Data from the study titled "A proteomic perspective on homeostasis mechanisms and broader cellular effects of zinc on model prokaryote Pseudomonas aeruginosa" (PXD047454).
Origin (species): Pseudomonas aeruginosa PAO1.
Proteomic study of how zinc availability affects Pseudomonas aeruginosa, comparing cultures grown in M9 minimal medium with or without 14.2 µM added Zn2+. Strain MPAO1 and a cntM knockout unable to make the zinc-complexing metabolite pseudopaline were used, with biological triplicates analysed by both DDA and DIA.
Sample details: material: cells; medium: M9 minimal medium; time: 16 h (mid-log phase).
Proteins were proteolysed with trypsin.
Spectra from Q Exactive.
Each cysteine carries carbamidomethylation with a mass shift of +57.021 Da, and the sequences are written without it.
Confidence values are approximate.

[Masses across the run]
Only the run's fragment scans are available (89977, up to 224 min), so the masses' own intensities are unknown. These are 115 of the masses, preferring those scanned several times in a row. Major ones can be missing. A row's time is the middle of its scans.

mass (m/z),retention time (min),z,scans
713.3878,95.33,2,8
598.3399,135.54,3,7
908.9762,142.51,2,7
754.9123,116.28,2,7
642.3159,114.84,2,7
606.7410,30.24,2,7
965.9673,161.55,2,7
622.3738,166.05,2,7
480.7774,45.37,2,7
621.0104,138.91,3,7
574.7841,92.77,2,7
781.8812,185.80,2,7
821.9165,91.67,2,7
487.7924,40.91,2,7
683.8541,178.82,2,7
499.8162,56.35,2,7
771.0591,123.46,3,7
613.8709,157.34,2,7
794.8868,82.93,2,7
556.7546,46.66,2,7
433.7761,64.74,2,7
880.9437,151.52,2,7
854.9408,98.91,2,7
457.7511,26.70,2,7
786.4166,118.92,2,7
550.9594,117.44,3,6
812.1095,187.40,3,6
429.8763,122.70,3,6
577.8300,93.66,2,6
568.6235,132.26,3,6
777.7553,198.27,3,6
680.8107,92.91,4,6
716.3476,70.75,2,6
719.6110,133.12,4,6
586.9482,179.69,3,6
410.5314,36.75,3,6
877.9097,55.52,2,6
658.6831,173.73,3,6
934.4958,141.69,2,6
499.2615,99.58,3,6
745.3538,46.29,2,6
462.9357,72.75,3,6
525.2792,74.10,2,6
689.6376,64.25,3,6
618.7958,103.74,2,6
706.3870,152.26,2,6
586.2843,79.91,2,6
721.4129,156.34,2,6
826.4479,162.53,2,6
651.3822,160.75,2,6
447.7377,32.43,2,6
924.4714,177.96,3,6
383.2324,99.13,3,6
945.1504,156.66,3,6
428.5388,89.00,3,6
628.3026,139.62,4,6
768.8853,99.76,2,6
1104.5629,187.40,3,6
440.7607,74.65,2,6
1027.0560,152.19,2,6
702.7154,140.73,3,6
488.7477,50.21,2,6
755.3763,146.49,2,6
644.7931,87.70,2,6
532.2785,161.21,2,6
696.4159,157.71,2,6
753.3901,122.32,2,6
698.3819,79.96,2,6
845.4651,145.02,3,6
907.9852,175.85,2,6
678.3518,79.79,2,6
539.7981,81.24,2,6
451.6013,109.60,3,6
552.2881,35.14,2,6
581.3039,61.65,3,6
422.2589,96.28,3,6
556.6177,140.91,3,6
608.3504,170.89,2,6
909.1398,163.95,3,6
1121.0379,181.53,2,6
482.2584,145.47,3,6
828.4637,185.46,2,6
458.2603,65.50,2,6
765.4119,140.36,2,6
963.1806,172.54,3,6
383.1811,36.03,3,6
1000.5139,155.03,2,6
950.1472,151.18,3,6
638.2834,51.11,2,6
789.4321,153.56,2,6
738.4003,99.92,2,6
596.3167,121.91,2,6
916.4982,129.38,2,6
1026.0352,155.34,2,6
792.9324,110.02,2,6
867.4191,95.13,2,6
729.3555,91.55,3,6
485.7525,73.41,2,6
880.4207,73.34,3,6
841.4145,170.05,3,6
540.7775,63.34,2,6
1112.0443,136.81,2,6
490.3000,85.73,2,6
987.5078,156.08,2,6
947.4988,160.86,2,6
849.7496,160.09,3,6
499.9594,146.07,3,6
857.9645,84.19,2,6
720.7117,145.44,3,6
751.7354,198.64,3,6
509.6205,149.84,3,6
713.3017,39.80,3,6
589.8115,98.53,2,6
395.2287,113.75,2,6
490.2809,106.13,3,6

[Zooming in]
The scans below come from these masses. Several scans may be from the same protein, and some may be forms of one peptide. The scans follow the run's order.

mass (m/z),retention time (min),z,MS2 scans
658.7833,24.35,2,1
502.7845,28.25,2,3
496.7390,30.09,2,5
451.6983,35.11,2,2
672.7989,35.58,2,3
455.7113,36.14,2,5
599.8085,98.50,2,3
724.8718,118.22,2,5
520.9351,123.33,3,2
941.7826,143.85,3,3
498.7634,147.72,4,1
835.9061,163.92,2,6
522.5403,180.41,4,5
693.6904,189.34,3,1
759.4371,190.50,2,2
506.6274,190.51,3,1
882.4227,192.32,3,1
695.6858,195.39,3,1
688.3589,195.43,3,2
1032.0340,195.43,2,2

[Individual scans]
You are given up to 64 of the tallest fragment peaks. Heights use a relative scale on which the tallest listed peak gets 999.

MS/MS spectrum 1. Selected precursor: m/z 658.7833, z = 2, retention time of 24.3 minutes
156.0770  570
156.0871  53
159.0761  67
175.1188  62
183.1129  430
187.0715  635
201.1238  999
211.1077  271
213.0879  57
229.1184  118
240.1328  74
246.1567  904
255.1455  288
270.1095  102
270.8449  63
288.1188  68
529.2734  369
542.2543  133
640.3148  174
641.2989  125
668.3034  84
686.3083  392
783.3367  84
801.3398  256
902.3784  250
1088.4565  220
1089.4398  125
Marked peaks: 156.0770: y1 +H | 255.1455: y2 +V | 542.2543: y5 +GTE | 686.3083: y7 +GS | 801.3398: y8 +D | 902.3784: y9 +T | 1088.4565: y11 +GE | 229.1184: b2 +EV | 668.3034: y7-H2O | 783.3367: y8-H2O | 211.1077: b2-H2O | 201.1238: a2 | 159.0761: int(GT) | 187.0715: int(GE) | 270.1095: int(GET-H2O) | 288.1188: int(GET)
Proposed peptide: EVGETDGSGTEVH
ID confidence: confident, 99%
Source protein: DNA gyrase subunit B (gyrB, Q9I7C2)

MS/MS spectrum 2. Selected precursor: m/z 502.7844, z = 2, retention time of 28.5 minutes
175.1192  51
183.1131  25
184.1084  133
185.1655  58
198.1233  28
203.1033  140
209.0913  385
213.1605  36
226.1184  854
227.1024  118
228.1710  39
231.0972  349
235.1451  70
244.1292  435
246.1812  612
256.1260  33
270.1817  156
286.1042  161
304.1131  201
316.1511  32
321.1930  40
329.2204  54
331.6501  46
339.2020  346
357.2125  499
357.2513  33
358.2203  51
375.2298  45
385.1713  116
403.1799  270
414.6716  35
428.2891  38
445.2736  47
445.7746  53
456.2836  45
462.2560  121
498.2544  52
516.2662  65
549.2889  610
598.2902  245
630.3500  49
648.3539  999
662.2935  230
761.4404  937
Marked peaks: 246.1812: y2 +VK | 375.2298: y3 +E | 462.2560: y4 +S | 549.2889: y5 +S | 648.3539: y6 +V | 761.4404: y7 +L | 445.2736: y8 2+ +K | 244.1292: b2 +DK | 357.2125: b3 +L | 456.2836: b4 +V | 630.3500: b6 +SS | 228.1710: y2-H2O | 226.1184: b2-H2O | 227.1024: b2-NH3 | 339.2020: b3-H2O | 329.2204: a3 | 428.2891: a4 | 185.1655: int(LV-CO) | 213.1605: int(LV) | 286.1042: int(SSE-H2O) | 304.1131: int(SSE) | 316.1511: int(SEV) | 403.1799: int(VSSE)
Proposed peptide: DKLVSSEVK
ID confidence: confident, 99%
Source protein: DNA gyrase subunit B (gyrB, Q9I7C2)

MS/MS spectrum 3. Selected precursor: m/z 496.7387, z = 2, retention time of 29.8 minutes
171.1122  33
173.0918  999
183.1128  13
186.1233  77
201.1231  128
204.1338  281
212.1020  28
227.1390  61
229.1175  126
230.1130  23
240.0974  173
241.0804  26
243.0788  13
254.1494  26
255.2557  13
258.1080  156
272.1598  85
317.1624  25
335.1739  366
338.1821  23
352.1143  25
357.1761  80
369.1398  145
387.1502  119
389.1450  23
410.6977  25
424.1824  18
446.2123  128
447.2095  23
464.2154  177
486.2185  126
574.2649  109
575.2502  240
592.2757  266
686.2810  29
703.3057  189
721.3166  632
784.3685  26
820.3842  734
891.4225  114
Marked peaks: 204.1338: y2 +GK | 335.1739: y3 +M | 464.2154: y4 +E | 592.2757: y5 +Q | 721.3166: y6 +E | 820.3842: y7 +V | 410.6977: y7 2+ | 891.4225: y8 +A | 446.2123: y8 2+ | 173.0918: b2 +TA | 272.1598: b3 +V | 186.1233: y2-H2O | 317.1624: y3-H2O | 574.2649: y5-H2O | 575.2502: y5-NH3 | 703.3057: y6-H2O | 254.1494: b3-H2O | 171.1122: int(AV) | 201.1231: int(VE-CO) | 229.1175: int(VE) | 230.1130: int(EQ-CO) | 240.0974: int(EQ-H2O) | 258.1080: int(EQ) | 357.1761: int(VEQ) | 369.1398: int(EQE-H2O) | 387.1502: int(EQE) | 389.1450: int(QEM) | 486.2185: int(VEQE)
Proposed peptide: TAVEQEMGK
ID confidence: confident, 99%
Source protein: DNA gyrase subunit B (gyrB, Q9I7C2)

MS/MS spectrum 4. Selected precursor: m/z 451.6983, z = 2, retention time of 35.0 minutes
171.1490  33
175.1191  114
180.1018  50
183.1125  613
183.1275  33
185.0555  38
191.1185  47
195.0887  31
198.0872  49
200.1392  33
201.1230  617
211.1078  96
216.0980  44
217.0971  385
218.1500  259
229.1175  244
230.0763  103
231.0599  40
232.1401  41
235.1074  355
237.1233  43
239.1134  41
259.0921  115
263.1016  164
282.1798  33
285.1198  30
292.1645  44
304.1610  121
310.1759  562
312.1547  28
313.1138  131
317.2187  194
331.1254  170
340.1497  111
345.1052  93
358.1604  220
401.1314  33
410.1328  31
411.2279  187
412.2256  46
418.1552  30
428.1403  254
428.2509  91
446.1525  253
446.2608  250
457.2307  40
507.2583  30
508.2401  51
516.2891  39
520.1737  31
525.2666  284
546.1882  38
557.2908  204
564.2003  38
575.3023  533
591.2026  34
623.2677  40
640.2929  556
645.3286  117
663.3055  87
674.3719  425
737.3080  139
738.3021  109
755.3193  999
Marked peaks: 310.1759: y2 +YK | 411.2279: y3 +T | 525.2666: y4 +N | 640.2929: y5 +D | 755.3193: y6 +D | 263.1016: b2 +FD | 292.1645: y2-H2O | 507.2583: y4-H2O | 508.2401: y4-NH3 | 623.2677: y5-NH3 | 737.3080: y6-H2O | 235.1074: a2 | 313.1138: int(DNT-H2O) | 331.1254: int(DNT) | 345.1052: int(DDN) | 446.1525: int(DDNT)
Proposed peptide: FDDNTYK
ID confidence: confident, 99%
Source protein: DNA gyrase subunit B (gyrB, Q9I7C2)

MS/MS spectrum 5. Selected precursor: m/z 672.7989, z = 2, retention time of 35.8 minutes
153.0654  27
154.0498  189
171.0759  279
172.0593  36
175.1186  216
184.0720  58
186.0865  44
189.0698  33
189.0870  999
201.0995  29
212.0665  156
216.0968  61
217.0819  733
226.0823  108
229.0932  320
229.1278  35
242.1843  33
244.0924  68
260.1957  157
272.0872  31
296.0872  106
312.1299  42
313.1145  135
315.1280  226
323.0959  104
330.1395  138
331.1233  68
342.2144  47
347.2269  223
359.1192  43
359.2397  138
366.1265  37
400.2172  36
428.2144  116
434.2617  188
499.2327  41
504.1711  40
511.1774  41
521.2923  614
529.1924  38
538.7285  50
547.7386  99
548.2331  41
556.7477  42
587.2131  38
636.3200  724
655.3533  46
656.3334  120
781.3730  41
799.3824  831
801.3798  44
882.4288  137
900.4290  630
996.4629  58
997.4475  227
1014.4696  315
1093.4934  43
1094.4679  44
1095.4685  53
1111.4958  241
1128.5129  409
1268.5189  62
Marked peaks: 260.1957: y2 +IK | 347.2269: y3 +S | 434.2617: y4 +S | 521.2923: y5 +S | 636.3200: y6 +D | 799.3824: y7 +Y | 900.4290: y8 +T | 1014.4696: y9 +N | 1128.5129: y10 +N | 217.0819: b2 +SE | 331.1233: b3 +N | 242.1843: y2-H2O | 781.3730: y7-H2O | 882.4288: y8-H2O | 996.4629: y9-H2O | 997.4475: y9-NH3 | 499.2327: y9-NH3 2+ | 1111.4958: y10-NH3 | 313.1145: b3-H2O | 529.1924: b5-NH3 | 189.0870: a2 | 201.0995: int(NN-CO) | 216.0968: int(NT) | 226.0823: int(EN-H2O) | 229.0932: int(NN) | 244.0924: int(EN) | 312.1299: int(NNT-H2O) | 330.1395: int(NNT) | 366.1265: int(YDS)
Proposed peptide: SENNTYDSSSIK
ID confidence: confident, 99%
Source protein: DNA gyrase subunit B (gyrB, Q9I7C2)

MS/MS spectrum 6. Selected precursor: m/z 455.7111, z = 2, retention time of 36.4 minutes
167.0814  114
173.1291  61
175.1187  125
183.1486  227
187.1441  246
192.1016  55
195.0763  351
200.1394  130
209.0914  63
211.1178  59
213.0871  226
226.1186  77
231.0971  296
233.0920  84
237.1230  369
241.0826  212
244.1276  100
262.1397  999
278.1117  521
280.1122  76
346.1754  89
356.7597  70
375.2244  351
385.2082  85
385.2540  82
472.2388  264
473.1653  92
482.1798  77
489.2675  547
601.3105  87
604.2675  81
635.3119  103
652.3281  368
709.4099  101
Marked peaks: 262.1397: y2 +DK | 375.2244: y3 +I | 489.2675: y4 +N | 652.3281: y5 +Y | 244.1276: y2-H2O | 472.2388: y4-NH3 | 635.3119: y5-NH3 | 241.0826: b2-H2O | 231.0971: a2 | 278.1117: int(YN)
Proposed peptide: EEYNIDK
ID confidence: confident, 99%
Source protein: DNA gyrase subunit B (gyrB, Q9I7C2)

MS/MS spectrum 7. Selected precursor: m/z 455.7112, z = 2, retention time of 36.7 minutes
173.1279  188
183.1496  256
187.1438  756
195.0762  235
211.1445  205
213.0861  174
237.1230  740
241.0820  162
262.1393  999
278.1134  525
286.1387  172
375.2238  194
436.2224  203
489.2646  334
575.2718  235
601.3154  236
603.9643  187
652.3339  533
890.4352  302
The same precursor as scan 6 and at about the same time. Shared peaks include that scan's y2, y3, y4 and y5.
Marked peaks: 262.1393: y2 +DK | 375.2238: y3 +I | 489.2646: y4 +N | 652.3339: y5 +Y | 241.0820: b2-H2O
Proposed peptide: EEYNIDK
ID confidence: confident, 99%
Source protein: DNA gyrase subunit B (gyrB, Q9I7C2)

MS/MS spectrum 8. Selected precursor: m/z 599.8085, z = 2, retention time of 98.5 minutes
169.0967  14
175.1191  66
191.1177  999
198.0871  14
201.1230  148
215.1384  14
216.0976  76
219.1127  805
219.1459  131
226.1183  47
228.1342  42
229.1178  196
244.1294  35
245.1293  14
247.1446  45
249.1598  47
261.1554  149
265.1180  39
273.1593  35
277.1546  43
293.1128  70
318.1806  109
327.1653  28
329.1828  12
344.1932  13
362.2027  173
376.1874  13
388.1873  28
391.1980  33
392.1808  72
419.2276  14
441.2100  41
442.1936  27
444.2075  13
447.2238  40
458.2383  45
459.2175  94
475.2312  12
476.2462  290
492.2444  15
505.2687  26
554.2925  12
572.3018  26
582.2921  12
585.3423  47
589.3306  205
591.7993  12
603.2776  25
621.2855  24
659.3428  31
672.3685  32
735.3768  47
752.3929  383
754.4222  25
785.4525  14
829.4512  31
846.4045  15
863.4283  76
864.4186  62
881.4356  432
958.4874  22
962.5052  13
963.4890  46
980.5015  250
Marked peaks: 261.1554: y2 +NK | 362.2027: y3 +T | 476.2462: y4 +N | 589.3306: y5 +L | 752.3929: y6 +Y | 881.4356: y7 +E | 980.5015: y8 +V | 219.1127: b2 +AF | 318.1806: b3 +V | 447.2238: b4 +E | 244.1294: y2-NH3 | 344.1932: y3-H2O | 458.2383: y4-H2O | 459.2175: y4-NH3 | 572.3018: y5-NH3 | 863.4283: y7-H2O | 191.1177: a2 | 419.2276: a4 | 198.0871: int(NT-H2O) | 201.1230: int(VE-CO) | 216.0976: int(NT) | 228.1342: int(LN) | 229.1178: int(VE) | 247.1446: int(FV) | 249.1598: int(YL-CO) | 265.1180: int(EY-CO) | 277.1546: int(YL) | 293.1128: int(EY) | 329.1828: int(LNT) | 376.1874: int(FVE) | 391.1980: int(YLN) | 392.1808: int(VEY) | 492.2444: int(YLNT) | 505.2687: int(VEYL)
Proposed peptide: AFVEYLNTNK
ID confidence: confident, 99%
Source protein: DNA gyrase subunit B (gyrB, Q9I7C2)

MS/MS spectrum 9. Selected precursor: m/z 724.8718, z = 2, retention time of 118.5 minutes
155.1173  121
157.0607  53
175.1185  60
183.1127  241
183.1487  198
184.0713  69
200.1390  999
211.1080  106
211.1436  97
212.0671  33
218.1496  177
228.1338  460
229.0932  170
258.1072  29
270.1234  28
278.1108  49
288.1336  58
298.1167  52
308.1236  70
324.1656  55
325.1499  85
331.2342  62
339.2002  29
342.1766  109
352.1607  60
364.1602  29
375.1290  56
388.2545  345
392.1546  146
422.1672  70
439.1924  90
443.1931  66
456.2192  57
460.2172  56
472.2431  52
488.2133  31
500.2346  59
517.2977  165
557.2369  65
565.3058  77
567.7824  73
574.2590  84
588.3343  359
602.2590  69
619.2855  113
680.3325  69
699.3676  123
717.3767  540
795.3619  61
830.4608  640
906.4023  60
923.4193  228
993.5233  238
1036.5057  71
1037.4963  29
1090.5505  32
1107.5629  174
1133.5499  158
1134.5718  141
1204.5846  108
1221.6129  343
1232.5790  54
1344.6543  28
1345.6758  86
Marked peaks: 218.1496: y2 +AK | 331.2342: y3 +L | 388.2545: y4 +G | 517.2977: y5 +E | 588.3343: y6 +A | 717.3767: y7 +E | 830.4608: y8 +I | 993.5233: y9 +Y | 1107.5629: y10 +N | 1221.6129: y11 +N | 228.1338: b2 +NL | 342.1766: b3 +N | 456.2192: b4 +N | 619.2855: b5 +Y | 699.3676: y7-H2O | 1204.5846: y11-NH3 | 211.1080: b2-NH3 | 324.1656: b3-H2O | 325.1499: b3-NH3 | 439.1924: b4-NH3 | 602.2590: b5-NH3 | 200.1390: a2 | 229.0932: int(NN) | 258.1072: int(AEG) | 278.1108: int(NY) | 392.1546: int(NNY)
Proposed peptide: NLNNYIEAEGLAK
ID confidence: confident, 99%
Source protein: DNA gyrase subunit B (gyrB, Q9I7C2)
Apparently also in the isolation window: EWPIQDDYVQR, 2+, precursor 724.84. Ions: 175.1185: y1 | 565.3058: y4 | 680.3325: y5 | 795.3619: y6 | 923.4193: y7 | 1036.5057: y8 | 1133.5499: y9

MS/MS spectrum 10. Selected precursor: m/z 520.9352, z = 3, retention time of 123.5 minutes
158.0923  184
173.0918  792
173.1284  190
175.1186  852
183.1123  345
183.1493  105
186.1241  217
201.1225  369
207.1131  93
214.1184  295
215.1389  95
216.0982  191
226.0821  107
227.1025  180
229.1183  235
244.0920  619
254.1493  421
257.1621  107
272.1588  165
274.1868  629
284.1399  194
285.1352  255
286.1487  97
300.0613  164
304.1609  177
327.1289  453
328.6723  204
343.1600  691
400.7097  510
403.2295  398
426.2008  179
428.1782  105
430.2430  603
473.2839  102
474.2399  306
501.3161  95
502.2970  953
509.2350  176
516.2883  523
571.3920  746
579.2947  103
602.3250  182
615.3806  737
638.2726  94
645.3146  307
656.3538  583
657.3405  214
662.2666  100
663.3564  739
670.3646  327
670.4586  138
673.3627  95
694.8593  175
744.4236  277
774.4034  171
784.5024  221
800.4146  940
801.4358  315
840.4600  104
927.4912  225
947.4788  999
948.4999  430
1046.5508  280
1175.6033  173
Marked peaks: 175.1186: y1 +R | 516.2883: y4 +NVQ | 663.3564: y5 +F | 800.4146: y6 +H | 400.7097: y6 2+ | 947.4788: y7 +F | 474.2399: y7 2+ | 1046.5508: y8 +V | 1175.6033: y9 +E | 645.3146: y10 2+ +N | 694.8593: y11 2+ +V | 173.0918: b2 +TA | 272.1588: b3 +V | 158.0923: y1-NH3 | 286.1487: y2-NH3 | 579.2947: y9-H2O 2+ | 254.1493: b3-H2O | 343.1600: int(VNE)
Proposed peptide: TAVNEVFHFNVQR
ID confidence: confident, 99%
Source protein: DNA gyrase subunit B (gyrB, Q9I7C2)
Apparently also in the isolation window: TPGGDVEYEIVEVR, 3+, precursor 521.59. Ions: 274.1868: y2 | 403.2295: y3 | 428.1782: b5 | 502.2970: y4 | 615.3806: y5 | 744.4236: y6

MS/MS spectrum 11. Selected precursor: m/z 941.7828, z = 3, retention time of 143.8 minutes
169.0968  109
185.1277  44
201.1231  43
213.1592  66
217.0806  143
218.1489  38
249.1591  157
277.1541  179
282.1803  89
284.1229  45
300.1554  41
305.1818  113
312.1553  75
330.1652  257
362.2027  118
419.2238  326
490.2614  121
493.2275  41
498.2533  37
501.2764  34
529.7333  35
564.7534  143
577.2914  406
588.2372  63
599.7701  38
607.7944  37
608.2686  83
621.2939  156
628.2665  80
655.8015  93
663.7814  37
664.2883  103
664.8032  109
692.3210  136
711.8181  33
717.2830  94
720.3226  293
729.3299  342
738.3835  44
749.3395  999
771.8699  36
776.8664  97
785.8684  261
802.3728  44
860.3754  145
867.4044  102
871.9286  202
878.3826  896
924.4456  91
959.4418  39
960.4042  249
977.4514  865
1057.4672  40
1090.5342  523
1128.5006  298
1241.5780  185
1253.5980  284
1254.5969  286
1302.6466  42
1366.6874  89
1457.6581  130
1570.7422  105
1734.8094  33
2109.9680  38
Marked peaks: 218.1489: y2 +AK | 305.1818: y3 +S | 362.2027: y4 +G | 419.2238: y5 +G | 490.2614: y6 +A | 577.2914: y7 +S | 692.3210: y8 +D | 749.3395: y9 +G | 878.3826: y10 +E | 977.4514: y11 +V | 1090.5342: y12 +I | 1253.5980: y13 +Y | 1366.6874: y14 +L | 185.1277: b2 +LA | 300.1554: b3 +D | 588.2372: b5 +CQ | 717.2830: b6 +E | 960.4042: b8 +KD | 1057.4672: b9 +P | 1128.5006: b10 +A | 564.7534: b10 2+ | 1241.5780: b11 +L | 621.2939: b11 2+ | 664.8032: b12 2+ +S | 1457.6581: b13 +E | 729.3299: b13 2+ | 1570.7422: b14 +L | 785.8684: b14 2+ | 867.4044: b15 2+ +Y | 201.1231: y2-NH3 | 860.3754: y10-H2O | 959.4418: y11-H2O | 655.8015: b12-H2O 2+ | 720.3226: b13-H2O 2+ | 776.8664: b14-H2O 2+ | 169.0968: int(PA) | 213.1592: int(IV) | 217.0806: int(SE) | 249.1591: int(LY-CO) | 277.1541: int(LY) | 282.1803: int(PAL) | 284.1229: int(DPA) | 312.1553: int(LSE-H2O) | 330.1652: int(LSE) | 493.2275: int(SELY) | 498.2533: int(PALSE) | 1254.5969: y13 13C
Proposed peptide: LADCQEKDPALSELYIVEGDSAGGSAK
ID confidence: confident, 99%
Source protein: DNA gyrase subunit B (gyrB, Q9I7C2)

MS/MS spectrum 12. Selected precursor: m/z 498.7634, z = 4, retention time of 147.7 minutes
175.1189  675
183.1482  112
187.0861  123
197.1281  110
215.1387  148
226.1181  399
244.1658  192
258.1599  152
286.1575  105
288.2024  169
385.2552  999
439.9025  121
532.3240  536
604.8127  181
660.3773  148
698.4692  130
Marked peaks: 175.1189: y1 +R | 288.2024: y2 +L | 385.2552: y3 +P | 532.3240: y4 +F | 660.3773: y5 +Q | 286.1575: b2 +VW | 258.1599: a2 | 197.1281: int(VP) | 226.1181: int(PQ)
Proposed peptide: VWEQVYHHGVPQFPLR
ID confidence: probable, 90%
Source protein: DNA gyrase subunit B (gyrB, Q9I7C2)

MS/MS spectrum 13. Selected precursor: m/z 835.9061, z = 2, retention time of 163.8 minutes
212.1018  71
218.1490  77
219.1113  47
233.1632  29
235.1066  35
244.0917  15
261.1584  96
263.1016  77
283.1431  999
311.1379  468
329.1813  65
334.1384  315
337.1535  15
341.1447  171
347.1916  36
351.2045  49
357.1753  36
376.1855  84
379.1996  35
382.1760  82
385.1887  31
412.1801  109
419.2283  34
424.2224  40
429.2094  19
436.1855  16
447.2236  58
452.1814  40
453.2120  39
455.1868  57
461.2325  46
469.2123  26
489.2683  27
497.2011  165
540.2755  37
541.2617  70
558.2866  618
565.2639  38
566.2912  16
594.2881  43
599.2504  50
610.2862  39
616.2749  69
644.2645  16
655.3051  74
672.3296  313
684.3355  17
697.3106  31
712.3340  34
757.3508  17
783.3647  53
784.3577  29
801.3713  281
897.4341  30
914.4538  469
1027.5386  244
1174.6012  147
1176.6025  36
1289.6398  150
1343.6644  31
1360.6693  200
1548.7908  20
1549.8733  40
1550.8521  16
Marked peaks: 218.1490: y2 +AK | 347.1916: y3 +E | 461.2325: y4 +N | 558.2866: y5 +P | 672.3296: y6 +N | 801.3713: y7 +E | 914.4538: y8 +L | 1027.5386: y9 +L | 1174.6012: y10 +F | 1289.6398: y11 +D | 1360.6693: y12 +A | 311.1379: b2 +YF | 382.1760: b3 +A | 497.2011: b4 +D | 644.2645: b5 +F | 757.3508: b6 +L | 329.1813: y3-H2O | 540.2755: y5-H2O | 541.2617: y5-NH3 | 655.3051: y6-NH3 | 783.3647: y7-H2O | 897.4341: y8-NH3 | 283.1431: a2 | 616.2749: a5 | 212.1018: int(NP) | 219.1113: int(FA) | 233.1632: int(FL-CO) | 235.1066: int(DF-CO) | 244.0917: int(EN) | 261.1584: int(FL) | 263.1016: int(DF) | 334.1384: int(FAD) | 341.1447: int(ENP) | 357.1753: int(LEN) | 376.1855: int(DFL) | 412.1801: int(PNEA) | 447.2236: int(ADFL) | 455.1868: int(ENPN) | 489.2683: int(DFLL)
Proposed peptide: YFADFLLENPNEAK
ID confidence: confident, 99%
Source protein: DNA gyrase subunit B (gyrB, Q9I7C2)

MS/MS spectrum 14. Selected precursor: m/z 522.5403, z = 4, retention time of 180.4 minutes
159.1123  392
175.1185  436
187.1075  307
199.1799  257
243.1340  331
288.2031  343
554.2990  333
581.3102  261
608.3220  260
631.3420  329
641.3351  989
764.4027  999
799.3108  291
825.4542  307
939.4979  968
Marked peaks: 175.1185: y1 +R | 288.2031: y2 +L | 554.2990: y4 +HE | 641.3351: y5 +S | 825.4542: y7 +AL | 939.4979: y8 +N | 187.1075: b2 +VS | 764.4027: b9 | 159.1123: a2 | 243.1340: int(EL)
Proposed peptide: VSGGLHGVGVSVVNALSHELR
ID confidence: probable, 90%
Source protein: DNA gyrase subunit B (gyrB, Q9I7C2)

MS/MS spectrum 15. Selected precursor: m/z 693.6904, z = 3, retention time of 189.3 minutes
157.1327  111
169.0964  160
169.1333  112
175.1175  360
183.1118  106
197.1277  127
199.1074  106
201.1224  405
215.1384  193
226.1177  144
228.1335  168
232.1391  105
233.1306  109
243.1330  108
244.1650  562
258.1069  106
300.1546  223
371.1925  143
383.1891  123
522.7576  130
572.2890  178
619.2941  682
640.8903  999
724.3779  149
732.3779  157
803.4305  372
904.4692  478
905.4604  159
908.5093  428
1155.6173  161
Marked peaks: 175.1175: y1 +R | 232.1391: y2 +G | 619.2941: y6 | 732.3779: y7 +L | 904.4692: y9 +TA | 197.1277: b2-CH4SO | 371.1925: b4-CH4SO | 233.1306: a2 | 228.1335: int(GIG)
Proposed peptide: M[Oxidation]LSSQEVGTLITALGCGIGR
ID confidence: probable, 90%
Source protein: DNA gyrase subunit B (gyrB, Q9I7C2)

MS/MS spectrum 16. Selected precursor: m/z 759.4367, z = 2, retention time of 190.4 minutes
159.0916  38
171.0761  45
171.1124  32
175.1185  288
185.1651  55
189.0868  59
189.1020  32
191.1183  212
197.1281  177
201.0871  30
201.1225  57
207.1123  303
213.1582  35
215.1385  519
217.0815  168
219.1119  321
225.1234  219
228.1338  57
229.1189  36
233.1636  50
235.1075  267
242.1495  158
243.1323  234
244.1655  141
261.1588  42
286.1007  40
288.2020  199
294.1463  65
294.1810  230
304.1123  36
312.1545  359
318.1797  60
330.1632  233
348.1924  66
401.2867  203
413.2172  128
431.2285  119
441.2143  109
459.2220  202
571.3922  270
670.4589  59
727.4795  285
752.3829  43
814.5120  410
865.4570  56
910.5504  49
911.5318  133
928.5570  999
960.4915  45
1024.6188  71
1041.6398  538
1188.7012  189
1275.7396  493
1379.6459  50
Marked peaks: 175.1185: y1 +R | 288.2020: y2 +L | 401.2867: y3 +L | 571.3922: y5 +GI | 670.4589: y6 +V | 727.4795: y7 +G | 814.5120: y8 +S | 928.5570: y9 +N | 1041.6398: y10 +L | 1188.7012: y11 +F | 1275.7396: y12 +S | 243.1323: b2 +EL | 330.1632: b3 +S | 910.5504: y9-H2O | 911.5318: y9-NH3 | 1024.6188: y10-NH3 | 225.1234: b2-H2O | 312.1545: b3-H2O | 459.2220: b4-H2O | 215.1385: a2 | 171.1124: int(GI) | 201.1225: int(LS) | 207.1123: int(SF-CO) | 228.1338: int(LN) | 233.1636: int(FL-CO) | 235.1075: int(SF) | 261.1588: int(FL) | 348.1924: int(LSF)
Proposed peptide: ELSFLNSGVGILLR
ID confidence: confident, 99%
Source protein: DNA gyrase subunit B (gyrB, Q9I7C2)

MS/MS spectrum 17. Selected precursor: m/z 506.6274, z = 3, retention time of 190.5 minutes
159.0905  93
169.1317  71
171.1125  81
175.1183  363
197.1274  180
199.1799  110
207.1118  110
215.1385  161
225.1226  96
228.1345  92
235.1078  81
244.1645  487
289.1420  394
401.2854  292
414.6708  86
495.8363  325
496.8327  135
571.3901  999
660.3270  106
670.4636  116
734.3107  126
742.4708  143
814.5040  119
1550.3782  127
The same neutral mass as scan 16, in a different charge state and at about the same time. The peaks in common include that scan's y1, y3, y5, y6 and y8.
Marked peaks: 175.1183: y1 +R | 401.2854: y3 +LL | 571.3901: y5 +GI | 670.4636: y6 +V | 814.5040: y8 +SG | 225.1226: b2-H2O | 215.1385: a2 | 171.1125: int(GI) | 207.1118: int(SF-CO) | 228.1345: int(LN) | 235.1078: int(SF)
Proposed peptide: ELSFLNSGVGILLR
ID confidence: probable, 90%
Source protein: DNA gyrase subunit B (gyrB, Q9I7C2)

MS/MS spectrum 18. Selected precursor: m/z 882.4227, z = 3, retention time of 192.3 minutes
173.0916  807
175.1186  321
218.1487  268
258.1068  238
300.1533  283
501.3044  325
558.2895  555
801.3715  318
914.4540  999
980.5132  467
Marked peaks: 218.1487: y2 +AK | 558.2895: y5 +PNE | 801.3715: y7 +EN | 914.4540: y8 +L | 173.0916: b2 +TA | 258.1068: int(EQ) | 300.1533: int(AVE)
Proposed peptide: TAVEQEMGKYFADFLLENPNEAK as its M+1 isotope
ID confidence: possible, 55%
Close rivals: something unlisted (possible, 45%)
Source protein: DNA gyrase subunit B (gyrB, Q9I7C2), if the peptide is right

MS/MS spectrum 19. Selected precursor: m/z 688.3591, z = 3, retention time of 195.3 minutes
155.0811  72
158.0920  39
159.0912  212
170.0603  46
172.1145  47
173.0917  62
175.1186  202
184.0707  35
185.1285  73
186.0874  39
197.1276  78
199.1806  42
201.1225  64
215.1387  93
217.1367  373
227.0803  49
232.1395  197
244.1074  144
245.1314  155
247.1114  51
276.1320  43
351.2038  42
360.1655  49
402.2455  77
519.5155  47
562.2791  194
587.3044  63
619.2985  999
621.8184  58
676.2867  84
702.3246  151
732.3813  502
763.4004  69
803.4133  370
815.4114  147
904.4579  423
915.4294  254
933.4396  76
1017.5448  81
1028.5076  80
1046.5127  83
Against scan 15, the neutral mass is about 15.99 Da lighter. Recurring here: scan 15's y1, y2, y6, y7 and y9.
Marked peaks: 175.1186: y1 +R | 232.1395: y2 +G | 402.2455: y4 +GI | 562.2791: y5 +C | 619.2985: y6 +G | 732.3813: y7 +L | 803.4133: y8 +A | 904.4579: y9 +T | 1017.5448: y10 +I | 245.1314: b2 +ML | 676.2867: b6 | 933.4396: b9 +VGT | 1046.5127: b10 +L | 158.0920: y1-NH3 | 915.4294: b9-H2O | 1028.5076: b10-H2O | 217.1367: a2 | 155.0811: int(TA-H2O) | 173.0917: int(TA) | 185.1285: int(AL) | 197.1276: int(TL-H2O) | 201.1225: int(LS) | 215.1387: int(TL)
Proposed peptide: MLSSQEVGTLITALGCGIGR
ID confidence: confident, 99%
Source protein: DNA gyrase subunit B (gyrB, Q9I7C2)

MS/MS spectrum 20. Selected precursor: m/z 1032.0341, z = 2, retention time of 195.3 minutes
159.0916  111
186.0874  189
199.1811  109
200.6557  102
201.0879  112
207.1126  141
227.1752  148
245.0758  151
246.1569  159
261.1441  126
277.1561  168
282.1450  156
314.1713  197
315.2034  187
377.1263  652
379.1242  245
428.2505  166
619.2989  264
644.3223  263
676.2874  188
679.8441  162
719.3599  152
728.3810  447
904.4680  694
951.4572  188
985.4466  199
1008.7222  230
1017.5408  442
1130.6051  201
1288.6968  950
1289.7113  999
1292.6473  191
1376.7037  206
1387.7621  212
Same neutral mass as scan 19, at another charge and at about the same time. Shared peaks include scan 19's b6, y6, y9 and y10.
Marked peaks: 619.2989: y6 | 904.4680: y9 +TAL | 1017.5408: y10 +I | 1130.6051: y11 +L | 1288.6968: y13 +GT | 1387.7621: y14 +V | 676.2874: b6 | 1289.7113: y13 13C
Proposed peptide: MLSSQEVGTLITALGCGIGR
ID confidence: probable, 90%
Source protein: DNA gyrase subunit B (gyrB, Q9I7C2)

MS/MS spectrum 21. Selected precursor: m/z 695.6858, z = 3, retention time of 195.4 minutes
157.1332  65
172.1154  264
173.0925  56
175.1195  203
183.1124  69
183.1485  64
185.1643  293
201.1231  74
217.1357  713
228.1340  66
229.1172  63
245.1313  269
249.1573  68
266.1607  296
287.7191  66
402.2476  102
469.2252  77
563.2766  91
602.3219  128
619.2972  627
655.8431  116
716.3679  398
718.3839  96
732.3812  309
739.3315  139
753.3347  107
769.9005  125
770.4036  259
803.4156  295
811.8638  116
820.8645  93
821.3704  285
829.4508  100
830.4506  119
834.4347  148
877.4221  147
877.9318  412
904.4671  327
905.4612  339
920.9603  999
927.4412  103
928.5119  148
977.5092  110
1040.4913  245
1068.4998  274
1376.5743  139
Relative to scan 19, this peptide measures about 21.98 Da heavier. Shared peaks include that scan's b2, y1, y4, y6, y7, y8 and y9. Moved by the same mass: scan 19's b10 to 1068.4998.
Marked peaks: 175.1195: y1 +R | 402.2476: y4 +GIG | 619.2972: y6 +GC | 732.3812: y7 +L | 803.4156: y8 +A | 904.4671: y9 +T | 769.9005: y15 2+ | 920.9603: y18 2+ +SSQ | 977.5092: y19 2+ +L | 245.1313: b2 +ML | 1068.4998: b10 | 217.1357: a2 | 173.0925: int(TA) | 183.1124: int(LS-H2O) | 201.1231: int(LS) | 228.1340: int(GIG)
Proposed peptide: MLSSQEVGTLITALGCGIGR and a sodium ion in place of a proton (+21.982 Da), position not fixed by the fragments
ID confidence: probable, 90%
Source protein: DNA gyrase subunit B (gyrB, Q9I7C2)

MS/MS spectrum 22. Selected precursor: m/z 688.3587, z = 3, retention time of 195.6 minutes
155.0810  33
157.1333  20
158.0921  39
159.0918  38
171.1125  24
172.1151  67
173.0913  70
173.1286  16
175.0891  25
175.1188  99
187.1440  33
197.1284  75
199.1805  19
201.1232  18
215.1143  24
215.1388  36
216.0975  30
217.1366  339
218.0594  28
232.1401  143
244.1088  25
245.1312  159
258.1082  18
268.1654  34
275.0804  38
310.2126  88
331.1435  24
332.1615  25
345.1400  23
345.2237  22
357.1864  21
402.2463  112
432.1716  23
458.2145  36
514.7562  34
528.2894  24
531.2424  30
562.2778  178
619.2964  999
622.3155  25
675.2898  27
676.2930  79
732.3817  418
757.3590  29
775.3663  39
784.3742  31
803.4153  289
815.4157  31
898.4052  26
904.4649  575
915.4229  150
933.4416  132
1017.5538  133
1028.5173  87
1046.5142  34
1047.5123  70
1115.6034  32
The same neutral mass as scan 20, at another charge and at about the same time. Shared peaks include that scan's b6, y6, y9 and y10.
Marked peaks: 175.1188: y1 +R | 232.1401: y2 +G | 345.2237: y3 +I | 402.2463: y4 +G | 562.2778: y5 +C | 619.2964: y6 +G | 732.3817: y7 +L | 803.4153: y8 +A | 904.4649: y9 +T | 1017.5538: y10 +I | 245.1312: b2 +ML | 332.1615: b3 +S | 676.2930: b6 +SQE | 775.3663: b7 +V | 933.4416: b9 +GT | 1046.5142: b10 +L | 158.0921: y1-NH3 | 215.1143: y2-NH3 | 757.3590: b7-H2O | 915.4229: b9-H2O | 1028.5173: b10-H2O | 217.1366: a2 | 155.0810: int(TA-H2O) | 171.1125: int(LG) | 173.0913: int(TA) | 173.1286: int(LS-CO) | 187.1440: int(TL-CO) | 197.1284: int(TL-H2O) | 201.1232: int(LS) | 215.1388: int(TL) | 216.0975: int(SQ) | 218.0594: int(GC) | 258.1082: int(QE) | 275.0804: int(GCG) | 331.1435: int(LGC) | 345.1400: int(SQE) | 432.1716: int(SSQE)
Proposed peptide: MLSSQEVGTLITALGCGIGR
ID confidence: confident, 99%
Source protein: DNA gyrase subunit B (gyrB, Q9I7C2)

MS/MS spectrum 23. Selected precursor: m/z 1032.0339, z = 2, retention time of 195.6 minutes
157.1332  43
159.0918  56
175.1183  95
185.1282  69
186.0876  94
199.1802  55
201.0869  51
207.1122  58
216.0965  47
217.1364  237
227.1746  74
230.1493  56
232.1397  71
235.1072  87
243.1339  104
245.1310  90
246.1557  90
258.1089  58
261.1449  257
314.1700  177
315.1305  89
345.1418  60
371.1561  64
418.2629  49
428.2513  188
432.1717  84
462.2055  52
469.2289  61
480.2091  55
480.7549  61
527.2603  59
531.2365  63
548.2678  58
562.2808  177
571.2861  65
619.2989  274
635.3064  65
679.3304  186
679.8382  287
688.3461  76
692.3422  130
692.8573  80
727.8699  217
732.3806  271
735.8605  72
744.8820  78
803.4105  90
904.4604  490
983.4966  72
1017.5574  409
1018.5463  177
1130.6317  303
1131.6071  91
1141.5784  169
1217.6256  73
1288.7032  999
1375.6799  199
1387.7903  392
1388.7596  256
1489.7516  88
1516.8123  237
The same precursor as scan 20 and at about the same time. Recurring here: that scan's y6, y9, y10 and y13.
Marked peaks: 175.1183: y1 +R | 232.1397: y2 +G | 562.2808: y5 +CGI | 619.2989: y6 +G | 732.3806: y7 +L | 803.4105: y8 +A | 904.4604: y9 +T | 1017.5574: y10 +I | 1130.6317: y11 +L | 1288.7032: y13 +GT | 1516.8123: y15 +EV | 245.1310: b2 +ML | 217.1364: a2 | 157.1332: int(AL-CO) | 185.1282: int(AL) | 199.1802: int(LI-CO) | 216.0965: int(SQ) | 227.1746: int(LI) | 258.1089: int(QE) | 345.1418: int(SQE) | 432.1717: int(SSQE)
Proposed peptide: MLSSQEVGTLITALGCGIGR
ID confidence: confident, 99%
Source protein: DNA gyrase subunit B (gyrB, Q9I7C2)

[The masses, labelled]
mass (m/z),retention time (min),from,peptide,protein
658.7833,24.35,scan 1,EVGETDGSGTEVH,gyrB
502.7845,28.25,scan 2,DKLVSSEVK,gyrB
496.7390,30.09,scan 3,TAVEQEMGK,gyrB
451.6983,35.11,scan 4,FDDNTYK,gyrB
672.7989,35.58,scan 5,SENNTYDSSSIK,gyrB
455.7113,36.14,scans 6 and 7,EEYNIDK,gyrB
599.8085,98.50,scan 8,AFVEYLNTNK,gyrB
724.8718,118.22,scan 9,NLNNYIEAEGLAK,gyrB
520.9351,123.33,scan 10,TAVNEVFHFNVQR,gyrB
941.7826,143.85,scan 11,LADCQEKDPALSELYIVEGDSAGGSAK,gyrB
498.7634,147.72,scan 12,VWEQVYHHGVPQFPLR,gyrB
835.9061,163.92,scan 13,YFADFLLENPNEAK,gyrB
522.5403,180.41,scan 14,VSGGLHGVGVSVVNALSHELR,gyrB
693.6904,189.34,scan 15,M[Oxidation]LSSQEVGTLITALGCGIGR,gyrB
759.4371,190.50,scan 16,ELSFLNSGVGILLR,gyrB
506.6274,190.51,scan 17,ELSFLNSGVGILLR,gyrB
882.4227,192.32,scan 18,TAVEQEMGKYFADFLLENPNEAK as its M+1 isotope (uncertain),"gyrB, if the peptide is right"
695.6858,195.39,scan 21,MLSSQEVGTLITALGCGIGR + a sodium ion in place of a proton (+21.982 Da) (site open),gyrB
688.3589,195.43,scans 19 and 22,MLSSQEVGTLITALGCGIGR,gyrB
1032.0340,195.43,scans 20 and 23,MLSSQEVGTLITALGCGIGR,gyrB

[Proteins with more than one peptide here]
- Scans 1, 2, 3, 4, 5, 6, 7, 8, 9, 10, 11, 12, 13, 14, 15, 16, 17, 19, 20, 21, 22 and 23: 15 peptides of DNA gyrase subunit B (gyrB, Q9I7C2). These scans cover residues 2-13, 106-133, 142-170, 194-207, 225-247, 294-306, 340-371, 409-435 and 463-489 of its 806 residues. Scan 18 may belong here too.